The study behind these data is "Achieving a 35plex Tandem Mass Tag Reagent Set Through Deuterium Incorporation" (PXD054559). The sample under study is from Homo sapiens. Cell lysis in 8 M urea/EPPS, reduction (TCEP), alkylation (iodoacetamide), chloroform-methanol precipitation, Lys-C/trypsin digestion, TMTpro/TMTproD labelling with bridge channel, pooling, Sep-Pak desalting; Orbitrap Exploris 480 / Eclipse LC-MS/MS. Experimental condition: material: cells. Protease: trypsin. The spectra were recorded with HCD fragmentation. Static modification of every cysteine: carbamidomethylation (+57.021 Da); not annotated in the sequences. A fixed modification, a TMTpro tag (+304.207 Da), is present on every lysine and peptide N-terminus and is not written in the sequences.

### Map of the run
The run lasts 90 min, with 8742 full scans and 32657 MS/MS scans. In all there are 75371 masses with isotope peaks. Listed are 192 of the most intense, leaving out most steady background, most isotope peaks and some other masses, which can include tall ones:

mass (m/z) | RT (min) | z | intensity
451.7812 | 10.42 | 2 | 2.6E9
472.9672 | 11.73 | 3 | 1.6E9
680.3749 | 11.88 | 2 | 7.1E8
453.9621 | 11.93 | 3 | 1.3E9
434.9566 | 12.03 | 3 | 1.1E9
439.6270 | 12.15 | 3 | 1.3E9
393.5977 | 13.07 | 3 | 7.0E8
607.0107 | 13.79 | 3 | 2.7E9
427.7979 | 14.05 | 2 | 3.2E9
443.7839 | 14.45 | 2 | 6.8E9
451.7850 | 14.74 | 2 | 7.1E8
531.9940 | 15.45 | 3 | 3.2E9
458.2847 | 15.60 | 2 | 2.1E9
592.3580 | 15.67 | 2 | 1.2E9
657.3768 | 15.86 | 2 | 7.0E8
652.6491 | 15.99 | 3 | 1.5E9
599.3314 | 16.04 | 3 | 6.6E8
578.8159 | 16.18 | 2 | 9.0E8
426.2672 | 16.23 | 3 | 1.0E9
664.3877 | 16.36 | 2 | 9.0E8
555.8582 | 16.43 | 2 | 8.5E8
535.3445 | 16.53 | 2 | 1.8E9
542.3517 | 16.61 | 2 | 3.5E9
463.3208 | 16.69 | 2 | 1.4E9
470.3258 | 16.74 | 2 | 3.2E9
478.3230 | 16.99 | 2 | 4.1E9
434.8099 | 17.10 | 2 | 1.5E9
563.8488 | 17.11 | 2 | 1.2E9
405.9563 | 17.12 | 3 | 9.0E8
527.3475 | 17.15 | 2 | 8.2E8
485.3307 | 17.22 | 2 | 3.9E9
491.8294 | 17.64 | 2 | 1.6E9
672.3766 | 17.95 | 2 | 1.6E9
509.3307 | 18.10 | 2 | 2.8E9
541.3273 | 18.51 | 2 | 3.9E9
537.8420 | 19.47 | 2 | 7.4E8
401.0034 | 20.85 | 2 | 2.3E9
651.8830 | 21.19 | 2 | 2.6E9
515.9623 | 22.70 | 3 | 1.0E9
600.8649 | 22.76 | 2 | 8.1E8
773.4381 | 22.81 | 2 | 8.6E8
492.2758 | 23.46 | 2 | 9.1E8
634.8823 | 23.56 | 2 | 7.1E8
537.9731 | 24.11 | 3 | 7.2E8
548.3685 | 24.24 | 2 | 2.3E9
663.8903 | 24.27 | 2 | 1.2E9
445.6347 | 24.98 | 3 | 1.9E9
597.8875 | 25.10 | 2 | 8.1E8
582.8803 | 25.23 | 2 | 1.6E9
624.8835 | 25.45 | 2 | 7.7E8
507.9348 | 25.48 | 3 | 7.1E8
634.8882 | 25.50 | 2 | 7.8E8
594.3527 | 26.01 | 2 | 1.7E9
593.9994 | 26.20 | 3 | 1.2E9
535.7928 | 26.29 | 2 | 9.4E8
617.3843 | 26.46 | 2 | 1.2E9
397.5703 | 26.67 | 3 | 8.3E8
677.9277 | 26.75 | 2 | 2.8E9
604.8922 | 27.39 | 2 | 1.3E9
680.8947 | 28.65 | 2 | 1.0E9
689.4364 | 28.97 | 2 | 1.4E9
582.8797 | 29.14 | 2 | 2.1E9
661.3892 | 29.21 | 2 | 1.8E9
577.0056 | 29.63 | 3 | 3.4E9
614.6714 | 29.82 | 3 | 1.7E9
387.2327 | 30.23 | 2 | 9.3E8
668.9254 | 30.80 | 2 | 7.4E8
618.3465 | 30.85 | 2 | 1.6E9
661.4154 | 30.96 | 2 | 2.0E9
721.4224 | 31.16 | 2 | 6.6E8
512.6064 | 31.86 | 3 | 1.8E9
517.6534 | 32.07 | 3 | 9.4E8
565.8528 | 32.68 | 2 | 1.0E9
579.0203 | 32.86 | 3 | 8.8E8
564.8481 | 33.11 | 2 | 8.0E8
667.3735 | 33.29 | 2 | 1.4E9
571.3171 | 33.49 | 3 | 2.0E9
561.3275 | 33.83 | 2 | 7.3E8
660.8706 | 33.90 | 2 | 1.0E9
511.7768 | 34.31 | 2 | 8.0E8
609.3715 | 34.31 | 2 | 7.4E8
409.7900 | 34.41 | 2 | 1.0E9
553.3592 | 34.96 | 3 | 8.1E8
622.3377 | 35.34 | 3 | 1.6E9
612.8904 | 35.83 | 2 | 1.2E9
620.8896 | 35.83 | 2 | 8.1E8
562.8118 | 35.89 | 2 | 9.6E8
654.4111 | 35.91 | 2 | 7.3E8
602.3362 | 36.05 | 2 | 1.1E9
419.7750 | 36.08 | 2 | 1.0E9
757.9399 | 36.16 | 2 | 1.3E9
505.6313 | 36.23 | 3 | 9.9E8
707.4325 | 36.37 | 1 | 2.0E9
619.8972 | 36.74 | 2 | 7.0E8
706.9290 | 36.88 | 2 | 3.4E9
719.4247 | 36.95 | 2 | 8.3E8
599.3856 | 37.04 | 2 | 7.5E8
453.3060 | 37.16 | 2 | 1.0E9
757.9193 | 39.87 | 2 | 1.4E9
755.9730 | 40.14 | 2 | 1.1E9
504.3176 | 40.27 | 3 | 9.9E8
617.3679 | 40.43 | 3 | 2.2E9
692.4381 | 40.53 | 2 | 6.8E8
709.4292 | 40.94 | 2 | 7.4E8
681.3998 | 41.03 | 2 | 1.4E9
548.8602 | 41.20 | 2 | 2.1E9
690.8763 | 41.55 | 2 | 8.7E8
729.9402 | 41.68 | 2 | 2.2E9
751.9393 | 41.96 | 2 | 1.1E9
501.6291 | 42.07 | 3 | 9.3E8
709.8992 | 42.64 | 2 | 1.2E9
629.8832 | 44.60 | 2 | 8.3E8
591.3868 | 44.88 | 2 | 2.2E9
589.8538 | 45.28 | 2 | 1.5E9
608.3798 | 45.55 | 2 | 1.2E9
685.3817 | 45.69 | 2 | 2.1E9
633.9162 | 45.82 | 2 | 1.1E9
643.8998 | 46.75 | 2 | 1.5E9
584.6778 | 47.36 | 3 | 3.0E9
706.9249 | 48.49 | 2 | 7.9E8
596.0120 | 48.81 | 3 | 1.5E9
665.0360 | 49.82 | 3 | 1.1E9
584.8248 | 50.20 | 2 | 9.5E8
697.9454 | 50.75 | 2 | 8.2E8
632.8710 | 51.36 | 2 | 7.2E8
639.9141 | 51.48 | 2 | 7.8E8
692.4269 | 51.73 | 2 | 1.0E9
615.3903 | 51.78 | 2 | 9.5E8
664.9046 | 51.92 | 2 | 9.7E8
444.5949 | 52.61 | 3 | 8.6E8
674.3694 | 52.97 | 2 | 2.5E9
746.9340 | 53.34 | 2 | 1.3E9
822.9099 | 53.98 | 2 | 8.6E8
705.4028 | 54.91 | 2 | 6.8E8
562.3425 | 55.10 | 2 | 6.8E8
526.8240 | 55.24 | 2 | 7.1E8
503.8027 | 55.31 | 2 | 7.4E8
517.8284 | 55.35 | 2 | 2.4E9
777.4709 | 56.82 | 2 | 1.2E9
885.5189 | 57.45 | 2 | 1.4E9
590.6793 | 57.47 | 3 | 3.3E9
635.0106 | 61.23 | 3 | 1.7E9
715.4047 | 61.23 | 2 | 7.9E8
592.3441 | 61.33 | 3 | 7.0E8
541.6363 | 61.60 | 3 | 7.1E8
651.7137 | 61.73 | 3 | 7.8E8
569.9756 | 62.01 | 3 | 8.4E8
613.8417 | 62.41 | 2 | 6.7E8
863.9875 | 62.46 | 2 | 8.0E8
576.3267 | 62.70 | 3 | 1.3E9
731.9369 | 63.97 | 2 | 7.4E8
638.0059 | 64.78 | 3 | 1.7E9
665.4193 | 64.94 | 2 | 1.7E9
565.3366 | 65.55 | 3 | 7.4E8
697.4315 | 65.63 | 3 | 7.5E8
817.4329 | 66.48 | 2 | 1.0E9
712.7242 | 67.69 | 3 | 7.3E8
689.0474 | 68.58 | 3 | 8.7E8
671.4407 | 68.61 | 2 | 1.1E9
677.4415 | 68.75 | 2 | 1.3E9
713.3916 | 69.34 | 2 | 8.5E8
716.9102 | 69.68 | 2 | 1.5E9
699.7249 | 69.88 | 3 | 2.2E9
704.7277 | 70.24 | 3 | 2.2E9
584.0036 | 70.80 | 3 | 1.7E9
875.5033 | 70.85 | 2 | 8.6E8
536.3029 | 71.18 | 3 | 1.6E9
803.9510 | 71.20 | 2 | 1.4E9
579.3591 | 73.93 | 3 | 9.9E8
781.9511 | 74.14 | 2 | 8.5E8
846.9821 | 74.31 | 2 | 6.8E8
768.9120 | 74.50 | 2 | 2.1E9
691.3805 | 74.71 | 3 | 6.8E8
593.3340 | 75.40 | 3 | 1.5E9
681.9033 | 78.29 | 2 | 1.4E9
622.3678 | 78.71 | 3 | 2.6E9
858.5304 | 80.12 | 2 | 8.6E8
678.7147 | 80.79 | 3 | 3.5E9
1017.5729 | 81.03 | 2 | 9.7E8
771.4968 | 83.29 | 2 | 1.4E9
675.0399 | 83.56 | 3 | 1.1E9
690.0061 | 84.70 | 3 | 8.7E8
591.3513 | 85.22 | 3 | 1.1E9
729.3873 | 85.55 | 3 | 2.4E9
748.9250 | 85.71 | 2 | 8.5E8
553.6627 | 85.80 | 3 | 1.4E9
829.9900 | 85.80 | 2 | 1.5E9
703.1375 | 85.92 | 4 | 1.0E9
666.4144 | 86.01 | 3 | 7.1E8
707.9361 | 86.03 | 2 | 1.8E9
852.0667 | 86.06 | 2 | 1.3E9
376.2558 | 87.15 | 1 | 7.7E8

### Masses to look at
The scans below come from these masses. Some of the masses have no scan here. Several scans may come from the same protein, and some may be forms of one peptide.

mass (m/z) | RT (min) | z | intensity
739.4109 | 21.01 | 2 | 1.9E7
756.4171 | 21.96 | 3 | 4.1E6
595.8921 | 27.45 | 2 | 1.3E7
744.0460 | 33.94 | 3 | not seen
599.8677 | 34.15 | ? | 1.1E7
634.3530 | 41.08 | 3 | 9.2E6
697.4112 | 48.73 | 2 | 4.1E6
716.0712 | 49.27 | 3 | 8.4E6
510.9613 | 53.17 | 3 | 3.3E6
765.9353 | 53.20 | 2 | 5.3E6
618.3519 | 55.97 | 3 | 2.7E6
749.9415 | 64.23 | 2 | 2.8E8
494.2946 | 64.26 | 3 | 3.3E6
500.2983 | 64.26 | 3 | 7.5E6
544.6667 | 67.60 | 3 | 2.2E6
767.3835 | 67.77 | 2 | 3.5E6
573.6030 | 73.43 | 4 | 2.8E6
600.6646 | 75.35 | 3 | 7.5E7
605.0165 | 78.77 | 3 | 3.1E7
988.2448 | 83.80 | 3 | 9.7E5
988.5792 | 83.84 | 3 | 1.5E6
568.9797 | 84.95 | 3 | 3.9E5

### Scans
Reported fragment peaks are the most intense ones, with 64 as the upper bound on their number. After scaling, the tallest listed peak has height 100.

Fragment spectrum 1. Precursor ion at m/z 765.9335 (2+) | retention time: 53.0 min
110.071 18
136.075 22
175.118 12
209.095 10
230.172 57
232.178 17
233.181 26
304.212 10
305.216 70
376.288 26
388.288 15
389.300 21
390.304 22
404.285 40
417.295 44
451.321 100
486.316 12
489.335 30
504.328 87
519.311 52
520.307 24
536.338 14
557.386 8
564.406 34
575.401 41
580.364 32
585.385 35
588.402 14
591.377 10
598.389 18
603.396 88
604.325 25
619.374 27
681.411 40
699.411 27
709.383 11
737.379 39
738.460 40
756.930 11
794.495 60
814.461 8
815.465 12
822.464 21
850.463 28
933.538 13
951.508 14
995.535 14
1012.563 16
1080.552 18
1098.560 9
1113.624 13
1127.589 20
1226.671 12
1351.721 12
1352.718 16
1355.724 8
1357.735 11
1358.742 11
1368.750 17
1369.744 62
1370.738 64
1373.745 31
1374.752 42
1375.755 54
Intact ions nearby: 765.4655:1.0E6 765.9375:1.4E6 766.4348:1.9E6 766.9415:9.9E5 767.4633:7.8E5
Annotation: {"y1 +K": 451.321, "y2 +E": 580.364, "y3 +T": 681.411, "y4 +L": 794.495, "y5 +W[+31.9898]": 1012.563, "y6 +D": 1127.589, "b1 +V": 404.285, "b2 +D": 519.311, "b3 +W[+31.9898]": 737.379, "b4 +L": 850.463, "b5 +T": 951.508, "b6 +E": 1080.552, "y5-17": 995.535, "a1": 376.288, "a3": 709.383, "a4": 822.464, "precursor-18^2+": 756.930, "tag ion": 305.216}
Ranking:
1) VDW[+31.9898]LTEK | 0.90
Protein: Eukaryotic initiation factor 4A-I (EIF4A1, P60842) (or a close relative)

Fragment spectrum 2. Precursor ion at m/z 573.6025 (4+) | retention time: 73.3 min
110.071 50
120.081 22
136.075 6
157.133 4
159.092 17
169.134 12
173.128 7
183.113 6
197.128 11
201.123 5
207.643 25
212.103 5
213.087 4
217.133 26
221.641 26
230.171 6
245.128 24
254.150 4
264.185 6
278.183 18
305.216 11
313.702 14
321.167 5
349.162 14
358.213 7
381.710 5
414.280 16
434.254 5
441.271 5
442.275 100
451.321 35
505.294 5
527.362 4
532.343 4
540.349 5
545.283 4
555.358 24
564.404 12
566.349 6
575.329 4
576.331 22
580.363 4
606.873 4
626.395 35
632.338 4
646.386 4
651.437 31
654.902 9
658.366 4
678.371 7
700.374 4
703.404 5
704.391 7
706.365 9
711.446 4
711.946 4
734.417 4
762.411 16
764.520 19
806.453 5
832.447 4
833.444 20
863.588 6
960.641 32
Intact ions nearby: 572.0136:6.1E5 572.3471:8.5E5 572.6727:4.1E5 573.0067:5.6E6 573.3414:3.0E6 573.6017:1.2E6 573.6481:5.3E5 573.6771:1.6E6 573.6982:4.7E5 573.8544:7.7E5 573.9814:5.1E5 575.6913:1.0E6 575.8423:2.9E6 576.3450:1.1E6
Annotation: {"y1 +K": 451.321, "y2 +L": 564.404, "y3 +S": 651.437, "y4 +I": 764.520, "y5 +V": 863.588, "y6 +P": 960.641, "y9^2+ +PNH": 654.902, "y10^2+ +L": 711.446, "b1 +H": 442.275, "b1^2+": 221.641, "b2 +L": 555.358, "b2^2+": 278.183, "b3 +A": 626.395, "b3^2+": 313.702, "y7-18^2+": 540.349, "y9-17^2+": 646.386, "a1": 414.280, "a2": 527.362, "PV-28 internal": 169.134, "IS-28 internal": 173.128, "IS-18 internal": 183.113, "PV internal": 197.128, "IS internal": 201.123, "PN internal": 212.103, "PF-28 internal": 217.133, "PF internal": 245.128, "PNH internal": 349.162, "PFL internal": 358.213, "PNHPV internal": 545.283, "PNHPVI internal": 658.366, "PFLPNH internal": 706.365, "imm. H": 110.071, "imm. F": 120.081, "tag ion": 305.216, "y10^2+ isotope": 711.946}
Ranking:
1) HLAPFLPNHPVISLK | 0.99
Protein: Glycine dehydrogenase (decarboxylating), mitochondrial (GLDC, P23378)

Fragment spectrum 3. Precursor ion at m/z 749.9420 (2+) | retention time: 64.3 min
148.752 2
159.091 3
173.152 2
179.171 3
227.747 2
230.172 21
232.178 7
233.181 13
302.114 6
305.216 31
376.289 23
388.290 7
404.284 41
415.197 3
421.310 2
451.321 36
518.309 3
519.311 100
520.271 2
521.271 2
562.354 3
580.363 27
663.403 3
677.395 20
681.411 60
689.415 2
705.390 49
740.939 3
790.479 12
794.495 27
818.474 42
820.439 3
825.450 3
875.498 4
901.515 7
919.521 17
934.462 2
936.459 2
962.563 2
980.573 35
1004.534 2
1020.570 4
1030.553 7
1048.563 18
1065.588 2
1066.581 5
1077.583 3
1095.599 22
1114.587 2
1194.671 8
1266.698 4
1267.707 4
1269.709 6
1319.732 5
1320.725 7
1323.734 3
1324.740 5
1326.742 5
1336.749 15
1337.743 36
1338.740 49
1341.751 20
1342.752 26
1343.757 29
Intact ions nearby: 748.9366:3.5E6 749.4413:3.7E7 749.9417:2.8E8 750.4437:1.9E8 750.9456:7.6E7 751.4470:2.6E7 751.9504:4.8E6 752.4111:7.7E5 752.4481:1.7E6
Against scan 1, the neutral mass is about 31.98 Da lighter. Recurring here: that scan's b1, b2, y1, y2, y3 and y4. Moved by the same mass: scan 1's b3 to 705.390, b4 to 818.474, b5 to 919.521, b6 to 1048.563, y5 to 980.573.
Annotation: {"y1 +K": 451.321, "y2 +E": 580.363, "y3 +T": 681.411, "y4 +L": 794.495, "y5 +W": 980.573, "y6 +D": 1095.599, "b1 +V": 404.284, "b2 +D": 519.311, "b3 +W": 705.390, "b4 +L": 818.474, "b5 +T": 919.521, "b6 +E": 1048.563, "y2-18": 562.354, "y3-18": 663.403, "y5-18": 962.563, "y6-18": 1077.583, "b5-18": 901.515, "b6-18": 1030.553, "a1": 376.289, "a3": 677.395, "a4": 790.479, "a6": 1020.570, "precursor-18^2+": 740.939, "DW internal": 302.114, "DWL internal": 415.197, "imm. W": 159.091, "tag ion": 305.216}
Ranking:
1) VDWLTEK | 0.99
Protein: Eukaryotic initiation factor 4A-I (EIF4A1, P60842) (or a close relative)

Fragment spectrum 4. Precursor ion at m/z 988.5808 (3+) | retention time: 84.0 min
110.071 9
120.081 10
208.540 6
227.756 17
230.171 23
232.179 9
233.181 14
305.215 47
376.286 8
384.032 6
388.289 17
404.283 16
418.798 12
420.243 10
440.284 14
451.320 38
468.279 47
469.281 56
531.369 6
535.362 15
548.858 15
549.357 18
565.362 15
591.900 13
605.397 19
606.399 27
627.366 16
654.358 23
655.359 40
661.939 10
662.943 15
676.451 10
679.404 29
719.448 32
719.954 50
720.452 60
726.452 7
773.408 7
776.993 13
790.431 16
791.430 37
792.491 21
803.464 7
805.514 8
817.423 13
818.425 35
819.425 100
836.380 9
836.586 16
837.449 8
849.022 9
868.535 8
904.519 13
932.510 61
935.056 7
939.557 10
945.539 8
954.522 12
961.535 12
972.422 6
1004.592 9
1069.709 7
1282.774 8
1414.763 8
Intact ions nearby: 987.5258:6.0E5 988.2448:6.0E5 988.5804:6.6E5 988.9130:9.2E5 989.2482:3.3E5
Annotation: {"y1 +K": 451.320, "y2 +N": 565.362, "y3 +N": 679.404, "y4 +L": 792.491, "y5 +F": 939.557, "b1 +V": 404.283, "b2 +K": 836.586, "b2^2+": 418.798, "b4^2+ +PY": 548.858, "b5^2+ +I": 605.397, "b6^2+ +I": 661.939, "b7^2+ +D": 719.448, "a1": 376.286, "imm. F": 120.081, "tag ion": 305.215, "b4^2+ isotope": 549.357, "b7^2+ isotope": 719.954, "b7^2+ 2nd isotope": 720.452}
Ranking:
1) VKPYIIDLGSGNGTFLNNK picked at isotope +1 | 0.95
Protein: Smad nuclear-interacting protein 1 (SNIP1, Q8TAD8)

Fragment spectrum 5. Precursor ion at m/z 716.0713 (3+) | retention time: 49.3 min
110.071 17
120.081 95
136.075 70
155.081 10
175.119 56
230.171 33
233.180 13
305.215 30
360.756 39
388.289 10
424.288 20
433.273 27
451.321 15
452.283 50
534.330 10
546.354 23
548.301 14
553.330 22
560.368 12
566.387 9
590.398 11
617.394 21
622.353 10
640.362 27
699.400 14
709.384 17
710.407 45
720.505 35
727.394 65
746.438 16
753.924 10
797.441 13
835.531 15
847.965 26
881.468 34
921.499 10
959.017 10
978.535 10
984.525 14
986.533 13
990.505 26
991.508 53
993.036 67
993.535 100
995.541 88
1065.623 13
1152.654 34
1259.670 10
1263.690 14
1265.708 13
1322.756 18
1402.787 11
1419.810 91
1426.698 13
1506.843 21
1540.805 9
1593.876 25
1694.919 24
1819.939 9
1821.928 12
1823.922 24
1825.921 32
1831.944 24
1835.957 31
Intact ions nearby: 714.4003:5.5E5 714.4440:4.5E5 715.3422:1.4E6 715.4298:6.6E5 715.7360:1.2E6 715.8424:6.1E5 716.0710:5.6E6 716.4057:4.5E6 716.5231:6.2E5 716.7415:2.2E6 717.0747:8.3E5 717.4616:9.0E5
Annotation: {"y1 +R": 175.119, "y3 +LK": 720.505, "y3^2+": 360.756, "y4 +D": 835.531, "y6 +TE": 1065.623, "y7 +S": 1152.654, "y9 +GL": 1322.756, "y10 +P": 1419.810, "y10^2+": 710.407, "y11 +S": 1506.843, "y11^2+": 753.924, "y12 +S": 1593.876, "y12^2+": 797.441, "y13 +T": 1694.919, "y13^2+": 847.965, "b1 +F": 452.283, "b2 +T": 553.330, "b3 +S": 640.362, "b4 +S": 727.394, "b6 +PG": 881.468, "b11": 1426.698, "y2-17": 590.398, "y10-17": 1402.787, "b3-18": 622.353, "b4-18": 709.384, "a1": 424.288, "a4": 699.400, "PG internal": 155.081, "imm. F": 120.081, "tag ion": 305.215}
Ranking:
1) FTSSPGLSTEDLKR | 0.99
Protein: Peripheral plasma membrane protein CASK (CASK, O14936)

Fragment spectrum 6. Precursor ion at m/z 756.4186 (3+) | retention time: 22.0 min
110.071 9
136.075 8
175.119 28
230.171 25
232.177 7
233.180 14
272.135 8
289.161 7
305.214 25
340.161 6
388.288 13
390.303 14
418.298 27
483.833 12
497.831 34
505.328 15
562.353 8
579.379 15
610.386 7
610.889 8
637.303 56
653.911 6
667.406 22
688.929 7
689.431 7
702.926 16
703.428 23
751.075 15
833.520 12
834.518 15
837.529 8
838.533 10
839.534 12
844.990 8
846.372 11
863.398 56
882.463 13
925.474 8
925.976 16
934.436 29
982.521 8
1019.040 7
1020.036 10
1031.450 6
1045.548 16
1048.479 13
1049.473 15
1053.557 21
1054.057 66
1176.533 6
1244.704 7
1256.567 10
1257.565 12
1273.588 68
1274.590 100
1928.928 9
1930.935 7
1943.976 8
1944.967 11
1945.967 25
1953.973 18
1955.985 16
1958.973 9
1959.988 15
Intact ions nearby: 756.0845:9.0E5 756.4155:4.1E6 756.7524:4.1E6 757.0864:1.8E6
Annotation: {"y1 +R": 175.119, "y2 +N": 289.161, "y5 +GYQ": 637.303, "y7 +PE": 863.398, "y8 +A": 934.436, "y9 +N": 1048.479, "y10 +Q": 1176.533, "y11 +P": 1273.588, "y14^2+ +SGK": 925.474, "b1 +L": 418.298, "b2 +S": 505.328, "b3 +G": 562.353, "b4^2+ +K": 497.831, "b6^2+ +PQ": 610.386, "b7^2+ +N": 667.406, "b8^2+ +A": 702.926, "y2-17": 272.135, "y7-17": 846.372, "y9-17": 1031.450, "y11-17": 1256.567, "a1": 390.303, "PQN internal": 340.161, "imm. Y": 136.075, "tag ion": 305.214, "b6^2+ isotope": 610.889, "b8^2+ isotope": 703.428, "y14^2+ isotope": 925.976, "y9 isotope": 1049.473, "y11-17 isotope": 1257.565, "y11 isotope": 1274.590}
Ranking:
1) LSGKPQNAPEGYQNR | 0.99
Protein: Cell division cycle protein 20 homolog (CDC20, Q12834)

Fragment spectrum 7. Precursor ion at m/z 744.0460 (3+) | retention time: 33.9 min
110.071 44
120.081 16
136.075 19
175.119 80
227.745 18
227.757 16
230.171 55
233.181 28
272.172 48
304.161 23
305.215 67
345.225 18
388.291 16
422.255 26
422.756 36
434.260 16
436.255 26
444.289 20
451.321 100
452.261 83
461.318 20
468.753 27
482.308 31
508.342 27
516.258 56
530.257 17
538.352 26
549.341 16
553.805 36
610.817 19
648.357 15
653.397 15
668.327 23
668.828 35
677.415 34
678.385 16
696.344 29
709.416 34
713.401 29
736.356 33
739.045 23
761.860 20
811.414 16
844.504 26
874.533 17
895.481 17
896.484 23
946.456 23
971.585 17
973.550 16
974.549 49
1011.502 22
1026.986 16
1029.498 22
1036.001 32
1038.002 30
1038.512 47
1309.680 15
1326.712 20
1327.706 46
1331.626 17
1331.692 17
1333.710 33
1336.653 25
Annotation: {"y1 +K": 451.321, "y2 +S": 538.352, "y4 +GN": 709.416, "y6 +GE": 895.481, "b1 +R": 461.318, "b5^2+": 422.255, "b8^2+ +FDD": 610.817, "b9^2+ +D": 668.327, "b6-17": 973.550, "imm. F": 120.081, "tag ion": 305.215, "b9^2+ isotope": 668.828}
Ranking:
1) RPGLDFDDDGEGNSK | 0.99
Protein: Aryl hydrocarbon receptor nuclear translocator (ARNT, P27540)

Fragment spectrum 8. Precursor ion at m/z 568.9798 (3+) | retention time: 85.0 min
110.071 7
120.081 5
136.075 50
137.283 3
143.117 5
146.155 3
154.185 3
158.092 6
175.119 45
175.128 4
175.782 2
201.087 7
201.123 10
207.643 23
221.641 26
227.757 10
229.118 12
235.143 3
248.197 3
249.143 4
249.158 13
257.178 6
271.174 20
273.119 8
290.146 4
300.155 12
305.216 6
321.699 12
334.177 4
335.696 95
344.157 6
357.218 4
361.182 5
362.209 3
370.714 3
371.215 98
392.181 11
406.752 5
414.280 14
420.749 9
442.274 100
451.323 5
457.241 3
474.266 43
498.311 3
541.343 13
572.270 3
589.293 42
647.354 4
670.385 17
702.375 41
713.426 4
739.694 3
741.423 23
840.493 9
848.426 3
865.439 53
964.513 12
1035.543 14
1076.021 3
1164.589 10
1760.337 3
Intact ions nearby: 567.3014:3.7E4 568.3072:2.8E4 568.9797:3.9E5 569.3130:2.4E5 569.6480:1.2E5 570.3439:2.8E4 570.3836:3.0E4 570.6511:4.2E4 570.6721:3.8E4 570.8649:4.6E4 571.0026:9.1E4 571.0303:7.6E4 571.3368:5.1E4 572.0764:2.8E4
Annotation: {"y1 +R": 175.119, "y2 +D": 290.146, "y3 +A": 361.182, "y4 +I": 474.266, "y5 +D": 589.293, "y6 +I": 702.375, "y7 +Y": 865.439, "y8 +V": 964.513, "y9 +A": 1035.543, "y10 +E": 1164.589, "b1 +H": 442.274, "b1^2+": 221.641, "b2 +V": 541.343, "b2^2+": 271.174, "b3 +E": 670.385, "b3^2+": 335.696, "b4 +A": 741.423, "b4^2+": 371.215, "b5 +V": 840.493, "b5^2+": 420.749, "y1-17": 158.092, "y2-17": 273.119, "y3-17": 344.157, "y4-17": 457.241, "y5-17": 572.270, "b4-18^2+": 362.209, "a1": 414.280, "a4": 713.426, "EA internal": 201.087, "VE-28 internal": 201.123, "VE internal": 229.118, "VEA internal": 300.155, "AVY internal": 334.177, "YID internal": 392.181, "imm. H": 110.071, "imm. Y": 136.075, "tag ion": 305.216}
Ranking:
1) HVEAVYIDIADR | 0.99
Protein: Phosphatidylinositol transfer protein alpha isoform (PITPNA, Q00169)

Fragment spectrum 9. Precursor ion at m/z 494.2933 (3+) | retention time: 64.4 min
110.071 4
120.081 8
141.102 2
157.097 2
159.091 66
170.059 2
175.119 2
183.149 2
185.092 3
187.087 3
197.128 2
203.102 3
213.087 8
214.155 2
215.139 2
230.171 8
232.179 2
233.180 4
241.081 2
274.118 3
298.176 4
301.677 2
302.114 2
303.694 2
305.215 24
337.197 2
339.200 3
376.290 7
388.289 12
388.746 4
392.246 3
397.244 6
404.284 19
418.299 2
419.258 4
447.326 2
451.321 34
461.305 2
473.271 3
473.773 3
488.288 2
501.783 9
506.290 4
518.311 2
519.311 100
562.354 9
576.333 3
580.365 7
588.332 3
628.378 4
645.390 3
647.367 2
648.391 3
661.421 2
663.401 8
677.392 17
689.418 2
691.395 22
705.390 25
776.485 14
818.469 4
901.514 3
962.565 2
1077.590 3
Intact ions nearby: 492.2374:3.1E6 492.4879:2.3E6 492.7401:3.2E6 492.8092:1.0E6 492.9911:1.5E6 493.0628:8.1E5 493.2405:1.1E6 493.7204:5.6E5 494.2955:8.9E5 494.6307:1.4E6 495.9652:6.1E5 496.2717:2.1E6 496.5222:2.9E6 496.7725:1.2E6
Against scan 3, the neutral mass is about 18.01 Da lighter. Shared peaks include that scan's b1, b2, b3, b4, y1 and y2. Shifted by that mass: that scan's b5 to 901.514, y3 to 663.401, y4 to 776.485, y5 to 962.565, y6 to 1077.590.
Annotation: {"y1 +K": 451.321, "y2 +E": 580.365, "y3 +T[-18.0106]": 663.401, "y4 +L": 776.485, "y4^2+": 388.746, "y5 +W": 962.565, "y6 +D": 1077.590, "b1 +V": 404.284, "b2 +D": 519.311, "b3 +W": 705.390, "b4 +L": 818.469, "b5 +T[-18.0106]": 901.514, "y2-18": 562.354, "y3-18": 645.390, "y5-17^2+": 473.271, "a1": 376.290, "a3": 677.392, "precursor-18^3+": 488.288, "T[-18.0106]E-28 internal": 185.092, "LT[-18.0106] internal": 197.128, "T[-18.0106]E internal": 213.087, "DW-28 internal": 274.118, "DW internal": 302.114, "imm. W": 159.091, "tag ion": 305.215, "y5-17^2+ isotope": 473.773}
Ranking:
1) VDWLT[-18.0106]EK | 0.90
Protein: Eukaryotic initiation factor 4A-I (EIF4A1, P60842) (or a close relative)

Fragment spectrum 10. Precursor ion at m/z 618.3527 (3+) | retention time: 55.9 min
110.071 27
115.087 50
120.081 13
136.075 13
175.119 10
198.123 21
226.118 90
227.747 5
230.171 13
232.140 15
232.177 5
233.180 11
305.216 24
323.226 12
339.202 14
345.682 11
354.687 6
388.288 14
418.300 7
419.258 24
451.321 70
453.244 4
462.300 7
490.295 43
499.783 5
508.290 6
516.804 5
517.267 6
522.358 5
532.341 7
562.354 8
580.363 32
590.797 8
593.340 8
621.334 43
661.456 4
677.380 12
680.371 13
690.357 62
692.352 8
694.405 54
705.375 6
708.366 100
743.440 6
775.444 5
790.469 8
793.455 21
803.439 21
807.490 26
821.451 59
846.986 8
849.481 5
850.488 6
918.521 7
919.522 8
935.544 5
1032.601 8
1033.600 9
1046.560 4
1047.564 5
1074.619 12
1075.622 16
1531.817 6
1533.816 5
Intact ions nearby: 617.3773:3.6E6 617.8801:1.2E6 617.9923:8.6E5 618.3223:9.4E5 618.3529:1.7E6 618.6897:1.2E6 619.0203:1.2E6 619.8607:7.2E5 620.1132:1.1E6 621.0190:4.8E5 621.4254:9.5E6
Annotation: {"y1 +K": 451.321, "y2 +E": 580.363, "y3 +N": 694.405, "y4 +L": 807.490, "y5 +Q": 935.544, "y6 +P": 1032.601, "y6^2+": 516.804, "b1 +N": 419.258, "b2 +A": 490.295, "b3 +M": 621.334, "b4 +S": 708.366, "b5 +L": 821.451, "b7 +PQ": 1046.560, "y2-18": 562.354, "y3-17": 677.380, "y4-17": 790.469, "y6-17^2+": 508.290, "b4-18": 690.357, "b5-18": 803.439, "a2": 462.300, "a3": 593.340, "a4": 680.371, "a5": 793.455, "PQ-28 internal": 198.123, "PQ internal": 226.118, "LPQ internal": 339.202, "PQLN internal": 453.244, "tag ion": 305.216, "y6 isotope": 1033.600, "b7 isotope": 1047.564}
Ranking:
1) NAMSLPQLNEK | 0.99
Protein: Cdc42 effector protein 4 (CDC42EP4, Q9H3Q1)

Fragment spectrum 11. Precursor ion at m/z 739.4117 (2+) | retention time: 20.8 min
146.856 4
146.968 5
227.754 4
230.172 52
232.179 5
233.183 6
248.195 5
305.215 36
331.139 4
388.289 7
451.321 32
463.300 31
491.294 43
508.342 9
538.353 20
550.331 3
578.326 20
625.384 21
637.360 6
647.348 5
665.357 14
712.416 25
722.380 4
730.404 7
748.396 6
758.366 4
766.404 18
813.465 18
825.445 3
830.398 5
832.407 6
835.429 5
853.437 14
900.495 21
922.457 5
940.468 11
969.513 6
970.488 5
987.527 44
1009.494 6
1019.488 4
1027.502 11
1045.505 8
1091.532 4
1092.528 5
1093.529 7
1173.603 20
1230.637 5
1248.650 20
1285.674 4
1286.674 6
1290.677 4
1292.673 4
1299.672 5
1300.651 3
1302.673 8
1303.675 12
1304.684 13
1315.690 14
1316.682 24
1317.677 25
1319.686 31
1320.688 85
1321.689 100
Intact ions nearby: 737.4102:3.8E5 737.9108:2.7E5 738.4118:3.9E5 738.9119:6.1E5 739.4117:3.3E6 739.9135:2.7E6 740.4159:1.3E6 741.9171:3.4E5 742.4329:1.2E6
Annotation: {"y1 +K": 451.321, "y2 +S": 538.353, "y3 +S": 625.384, "y4 +S": 712.416, "y5 +T": 813.465, "y6 +S": 900.495, "y7 +S": 987.527, "b1 +W": 491.294, "b2 +S": 578.326, "b3 +S": 665.357, "b4 +T": 766.404, "b5 +S": 853.437, "b6 +S": 940.468, "b7 +S": 1027.502, "y7-18": 969.513, "b3-18": 647.348, "b4-18": 748.396, "b5-18": 835.429, "b6-18": 922.457, "b7-18": 1009.494, "a1": 463.300, "a2": 550.331, "a3": 637.360, "a5": 825.445, "precursor-18^2+": 730.404, "tag ion": 305.215}
Ranking:
1) WSSTSSSK | 0.99
Protein: Double-strand break repair protein MRE11 (MRE11, P49959)

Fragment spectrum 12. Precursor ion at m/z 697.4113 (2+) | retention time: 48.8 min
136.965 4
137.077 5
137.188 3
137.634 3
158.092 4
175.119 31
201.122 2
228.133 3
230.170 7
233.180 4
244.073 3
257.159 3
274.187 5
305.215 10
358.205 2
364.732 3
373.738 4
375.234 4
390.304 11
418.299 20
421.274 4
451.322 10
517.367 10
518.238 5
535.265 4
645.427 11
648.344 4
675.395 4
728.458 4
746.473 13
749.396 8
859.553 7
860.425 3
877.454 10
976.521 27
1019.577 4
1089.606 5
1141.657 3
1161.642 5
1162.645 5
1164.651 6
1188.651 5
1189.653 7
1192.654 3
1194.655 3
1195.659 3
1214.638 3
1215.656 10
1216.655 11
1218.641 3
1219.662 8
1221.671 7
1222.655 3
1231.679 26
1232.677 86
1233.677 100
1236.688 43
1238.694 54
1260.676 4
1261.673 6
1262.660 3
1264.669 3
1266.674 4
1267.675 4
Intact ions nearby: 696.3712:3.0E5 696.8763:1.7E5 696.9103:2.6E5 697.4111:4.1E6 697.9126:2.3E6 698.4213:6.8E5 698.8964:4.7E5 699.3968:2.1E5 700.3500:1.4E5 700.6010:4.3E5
Annotation: {"y1 +R": 175.119, "y2 +V": 274.187, "y3 +T": 375.234, "y4 +C": 535.265, "y5 +L": 648.344, "y6 +T": 749.396, "y7 +Q": 877.454, "y8 +V": 976.521, "b1 +I": 418.299, "b2 +V": 517.367, "b3 +Q": 645.427, "b4 +T": 746.473, "b5 +L": 859.553, "b6 +C": 1019.577, "y1-17": 158.092, "y2-17": 257.159, "y3-17": 358.205, "y4-17": 518.238, "y7-17": 860.425, "b4-18": 728.458, "a1": 390.304, "tag ion": 305.215}
Ranking:
1) IVQTLCTVR | 0.99
Protein: Atypical kinase COQ8B, mitochondrial (COQ8B, Q96D53)

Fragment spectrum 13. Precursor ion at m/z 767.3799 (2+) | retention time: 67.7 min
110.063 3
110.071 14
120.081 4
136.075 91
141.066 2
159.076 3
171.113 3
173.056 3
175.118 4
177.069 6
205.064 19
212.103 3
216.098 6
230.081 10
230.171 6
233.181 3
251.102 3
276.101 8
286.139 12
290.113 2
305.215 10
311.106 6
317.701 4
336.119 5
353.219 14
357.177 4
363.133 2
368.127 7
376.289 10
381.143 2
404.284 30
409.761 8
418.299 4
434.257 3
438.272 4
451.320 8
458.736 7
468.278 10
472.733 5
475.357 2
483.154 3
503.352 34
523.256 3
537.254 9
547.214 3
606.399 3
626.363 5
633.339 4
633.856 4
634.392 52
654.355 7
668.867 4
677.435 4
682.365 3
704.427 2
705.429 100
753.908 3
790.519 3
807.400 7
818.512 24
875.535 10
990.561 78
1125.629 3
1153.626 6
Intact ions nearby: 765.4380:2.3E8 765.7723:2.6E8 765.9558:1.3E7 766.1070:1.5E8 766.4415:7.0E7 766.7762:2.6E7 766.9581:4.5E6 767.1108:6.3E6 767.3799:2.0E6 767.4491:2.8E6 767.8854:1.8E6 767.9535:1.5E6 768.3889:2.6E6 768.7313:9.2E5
Annotation: {"y4": 381.143, "b1 +V": 404.284, "b2 +V": 503.352, "b3 +M": 634.392, "b4 +A": 705.429, "b5 +L": 818.512, "b6 +G": 875.535, "b7 +D": 990.561, "b8 +Y": 1153.626, "y2-18": 159.076, "y3-18": 216.098, "y4-18": 363.133, "a1": 376.289, "a2": 475.357, "a3": 606.399, "a4": 677.435, "a5": 790.519, "a8": 1125.629, "LG internal": 171.113, "GD internal": 173.056, "M[+15.9949]G-28 internal": 177.069, "M[+15.9949]G internal": 205.064, "M[+15.9949]GA internal": 276.101, "LGD internal": 286.139, "YM[+15.9949] internal": 311.106, "GDY internal": 336.119, "ALGD internal": 357.177, "YM[+15.9949]G internal": 368.127, "GDYM[+15.9949] internal": 483.154, "imm. Y": 136.075, "tag ion": 305.215}
Ranking:
1) VVMALGDYM[+15.9949]GAS | 0.90
Protein: Eukaryotic initiation factor 4A-I (EIF4A1, P60842)

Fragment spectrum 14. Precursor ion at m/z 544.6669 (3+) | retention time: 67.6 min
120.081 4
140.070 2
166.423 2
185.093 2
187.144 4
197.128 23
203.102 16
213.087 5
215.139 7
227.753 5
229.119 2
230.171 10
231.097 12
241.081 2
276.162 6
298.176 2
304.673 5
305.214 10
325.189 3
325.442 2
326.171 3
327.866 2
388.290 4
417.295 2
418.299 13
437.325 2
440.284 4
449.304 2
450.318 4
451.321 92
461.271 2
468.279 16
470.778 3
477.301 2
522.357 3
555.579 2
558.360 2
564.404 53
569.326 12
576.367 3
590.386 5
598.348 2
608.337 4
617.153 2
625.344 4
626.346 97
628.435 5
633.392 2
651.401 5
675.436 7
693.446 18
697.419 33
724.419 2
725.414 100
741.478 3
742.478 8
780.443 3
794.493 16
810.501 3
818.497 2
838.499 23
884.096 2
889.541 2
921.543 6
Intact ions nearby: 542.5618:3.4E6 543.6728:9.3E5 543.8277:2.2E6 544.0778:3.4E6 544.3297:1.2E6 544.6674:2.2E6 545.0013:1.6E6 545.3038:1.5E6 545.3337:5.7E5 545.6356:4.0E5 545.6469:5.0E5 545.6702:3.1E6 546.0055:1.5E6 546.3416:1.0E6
Annotation: {"y1 +K": 451.321, "y2 +L": 564.404, "y3 +E": 693.446, "y4 +T": 794.493, "b1 +Y": 468.279, "b2 +T": 569.326, "b3 +G": 626.346, "b4 +V": 725.414, "b5 +L": 838.499, "y3-18": 675.436, "b3-18": 608.337, "b6-18": 921.543, "a1": 440.284, "a3": 598.348, "a4": 697.419, "a5": 810.501, "LT-28 internal": 187.144, "LT-18 internal": 197.128, "TE-28 internal": 203.102, "TE-18 internal": 213.087, "LT internal": 215.139, "TE internal": 231.097, "tag ion": 305.214}
Ranking:
1) YTGVLTELK | 0.99
Protein: Glycine dehydrogenase (decarboxylating), mitochondrial (GLDC, P23378)

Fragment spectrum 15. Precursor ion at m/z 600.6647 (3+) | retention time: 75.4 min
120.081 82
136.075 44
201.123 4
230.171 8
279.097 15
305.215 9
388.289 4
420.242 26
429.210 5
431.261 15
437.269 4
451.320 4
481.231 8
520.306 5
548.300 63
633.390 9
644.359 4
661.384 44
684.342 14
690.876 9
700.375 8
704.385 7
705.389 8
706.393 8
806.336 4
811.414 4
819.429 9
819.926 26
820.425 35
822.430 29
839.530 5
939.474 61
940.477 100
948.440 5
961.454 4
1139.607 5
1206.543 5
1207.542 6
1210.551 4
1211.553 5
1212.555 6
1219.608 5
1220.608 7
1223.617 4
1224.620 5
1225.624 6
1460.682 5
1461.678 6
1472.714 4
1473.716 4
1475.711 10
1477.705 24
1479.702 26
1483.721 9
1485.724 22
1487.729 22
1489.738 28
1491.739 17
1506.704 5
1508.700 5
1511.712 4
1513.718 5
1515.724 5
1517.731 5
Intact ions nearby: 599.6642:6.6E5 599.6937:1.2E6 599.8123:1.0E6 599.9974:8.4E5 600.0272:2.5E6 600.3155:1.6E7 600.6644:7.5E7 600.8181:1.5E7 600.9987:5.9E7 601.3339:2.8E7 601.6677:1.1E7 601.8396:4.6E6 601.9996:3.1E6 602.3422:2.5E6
Annotation: {"y1 +K": 451.320, "y4 +IFQ": 839.530, "y6 +YD[+21.9819]": 1139.607, "y8^2+ +QI": 690.876, "b1 +D": 420.242, "b2 +Q": 548.300, "b3 +I": 661.384, "b5 +YD[+21.9819]": 961.454, "b3-17": 644.359, "a2": 520.306, "a3": 633.390, "imm. F": 120.081, "imm. Y": 136.075, "tag ion": 305.215}
Ranking:
1) DQIYDIFQK and a sodium ion in place of a proton (+21.982 Da), position not fixed by the fragments | 0.90
Protein: Eukaryotic initiation factor 4A-I (EIF4A1, P60842)

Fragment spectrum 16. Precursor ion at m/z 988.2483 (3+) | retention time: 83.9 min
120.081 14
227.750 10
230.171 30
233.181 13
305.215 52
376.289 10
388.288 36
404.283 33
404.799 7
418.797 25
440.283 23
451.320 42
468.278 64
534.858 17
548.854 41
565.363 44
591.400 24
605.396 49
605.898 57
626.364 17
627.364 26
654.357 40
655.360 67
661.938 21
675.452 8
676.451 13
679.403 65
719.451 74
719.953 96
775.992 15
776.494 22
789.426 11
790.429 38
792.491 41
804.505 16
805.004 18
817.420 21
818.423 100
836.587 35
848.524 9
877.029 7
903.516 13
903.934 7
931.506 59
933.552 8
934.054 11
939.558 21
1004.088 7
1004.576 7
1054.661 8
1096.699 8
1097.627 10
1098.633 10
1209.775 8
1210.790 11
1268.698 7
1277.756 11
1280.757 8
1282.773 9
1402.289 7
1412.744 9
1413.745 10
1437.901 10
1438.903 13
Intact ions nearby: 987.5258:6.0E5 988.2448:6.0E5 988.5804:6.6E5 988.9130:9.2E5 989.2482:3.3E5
Annotation: {"y1 +K": 451.320, "y2 +N": 565.363, "y3 +N": 679.403, "y4 +L": 792.491, "y5 +F": 939.558, "y7 +GT": 1097.627, "y9 +GN": 1268.698, "y11 +GS": 1412.744, "b1 +V": 404.283, "b2 +K": 836.587, "b2^2+": 418.797, "b4 +PY": 1096.699, "b4^2+": 548.854, "b5 +I": 1209.775, "b5^2+": 605.396, "b6^2+ +I": 661.938, "b7 +D": 1437.901, "b7^2+": 719.451, "b8^2+ +L": 775.992, "b9^2+ +G": 804.505, "b12^2+ +SGN": 933.552, "a1": 376.289, "imm. F": 120.081, "tag ion": 305.215, "b5^2+ isotope": 605.898, "b7^2+ isotope": 719.953, "b8^2+ isotope": 776.494, "b9^2+ isotope": 805.004, "b12^2+ isotope": 934.054, "y7 isotope": 1098.633, "y11 isotope": 1413.745, "b7 isotope": 1438.903}
Ranking:
1) VKPYIIDLGSGNGTFLNNK | 0.99
Protein: Smad nuclear-interacting protein 1 (SNIP1, Q8TAD8)

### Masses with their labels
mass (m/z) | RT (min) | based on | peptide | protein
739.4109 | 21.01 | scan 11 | WSSTSSSK | MRE11
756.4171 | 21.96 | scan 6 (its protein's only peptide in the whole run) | LSGKPQNAPEGYQNR | CDC20 (rests on one peptide)
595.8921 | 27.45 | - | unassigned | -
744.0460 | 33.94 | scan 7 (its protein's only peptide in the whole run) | RPGLDFDDDGEGNSK | ARNT (rests on one peptide)
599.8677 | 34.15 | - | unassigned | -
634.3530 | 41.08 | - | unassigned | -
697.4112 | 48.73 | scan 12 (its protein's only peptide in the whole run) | IVQTLCTVR | COQ8B (rests on one peptide)
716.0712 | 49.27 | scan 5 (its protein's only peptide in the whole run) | FTSSPGLSTEDLKR | CASK (rests on one peptide)
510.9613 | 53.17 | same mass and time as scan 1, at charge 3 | VDW[+31.9898]LTEK | EIF4A1 (or a close relative)
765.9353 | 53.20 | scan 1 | VDW[+31.9898]LTEK | EIF4A1 (or a close relative)
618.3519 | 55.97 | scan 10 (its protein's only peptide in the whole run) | NAMSLPQLNEK | CDC42EP4 (rests on one peptide)
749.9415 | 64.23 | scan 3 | VDWLTEK | EIF4A1 (or a close relative)
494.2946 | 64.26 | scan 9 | VDWLT[-18.0106]EK | EIF4A1 (or a close relative)
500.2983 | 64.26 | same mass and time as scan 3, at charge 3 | VDWLTEK | EIF4A1 (or a close relative)
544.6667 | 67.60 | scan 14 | YTGVLTELK | GLDC
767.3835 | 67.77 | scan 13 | VVMALGDYM[+15.9949]GAS | EIF4A1
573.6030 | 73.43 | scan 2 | HLAPFLPNHPVISLK | GLDC
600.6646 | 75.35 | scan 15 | DQIYDIFQK with a sodium ion in place of a proton (+21.982 Da) (unlocalised) | EIF4A1
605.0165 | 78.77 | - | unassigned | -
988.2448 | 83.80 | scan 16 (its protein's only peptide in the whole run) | VKPYIIDLGSGNGTFLNNK | SNIP1 (rests on one peptide)
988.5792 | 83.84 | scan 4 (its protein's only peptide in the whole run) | VKPYIIDLGSGNGTFLNNK picked at isotope +1 | SNIP1 (rests on one peptide)
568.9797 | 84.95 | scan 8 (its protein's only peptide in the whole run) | HVEAVYIDIADR | PITPNA (rests on one peptide)

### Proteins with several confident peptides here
- Scans 1, 3, 9, 13 and 15: 3 peptides of Eukaryotic initiation factor 4A-I (EIF4A1, P60842). These scans cover residues 119-130, 194-202 and 285-291 of its 406 residues. 1 of the peptides could also come from a close relative.
- Scans 2 and 14: 2 peptides of Glycine dehydrogenase (decarboxylating), mitochondrial (GLDC, P23378). These scans cover residues 239-247 and 775-789 of its 1020 residues.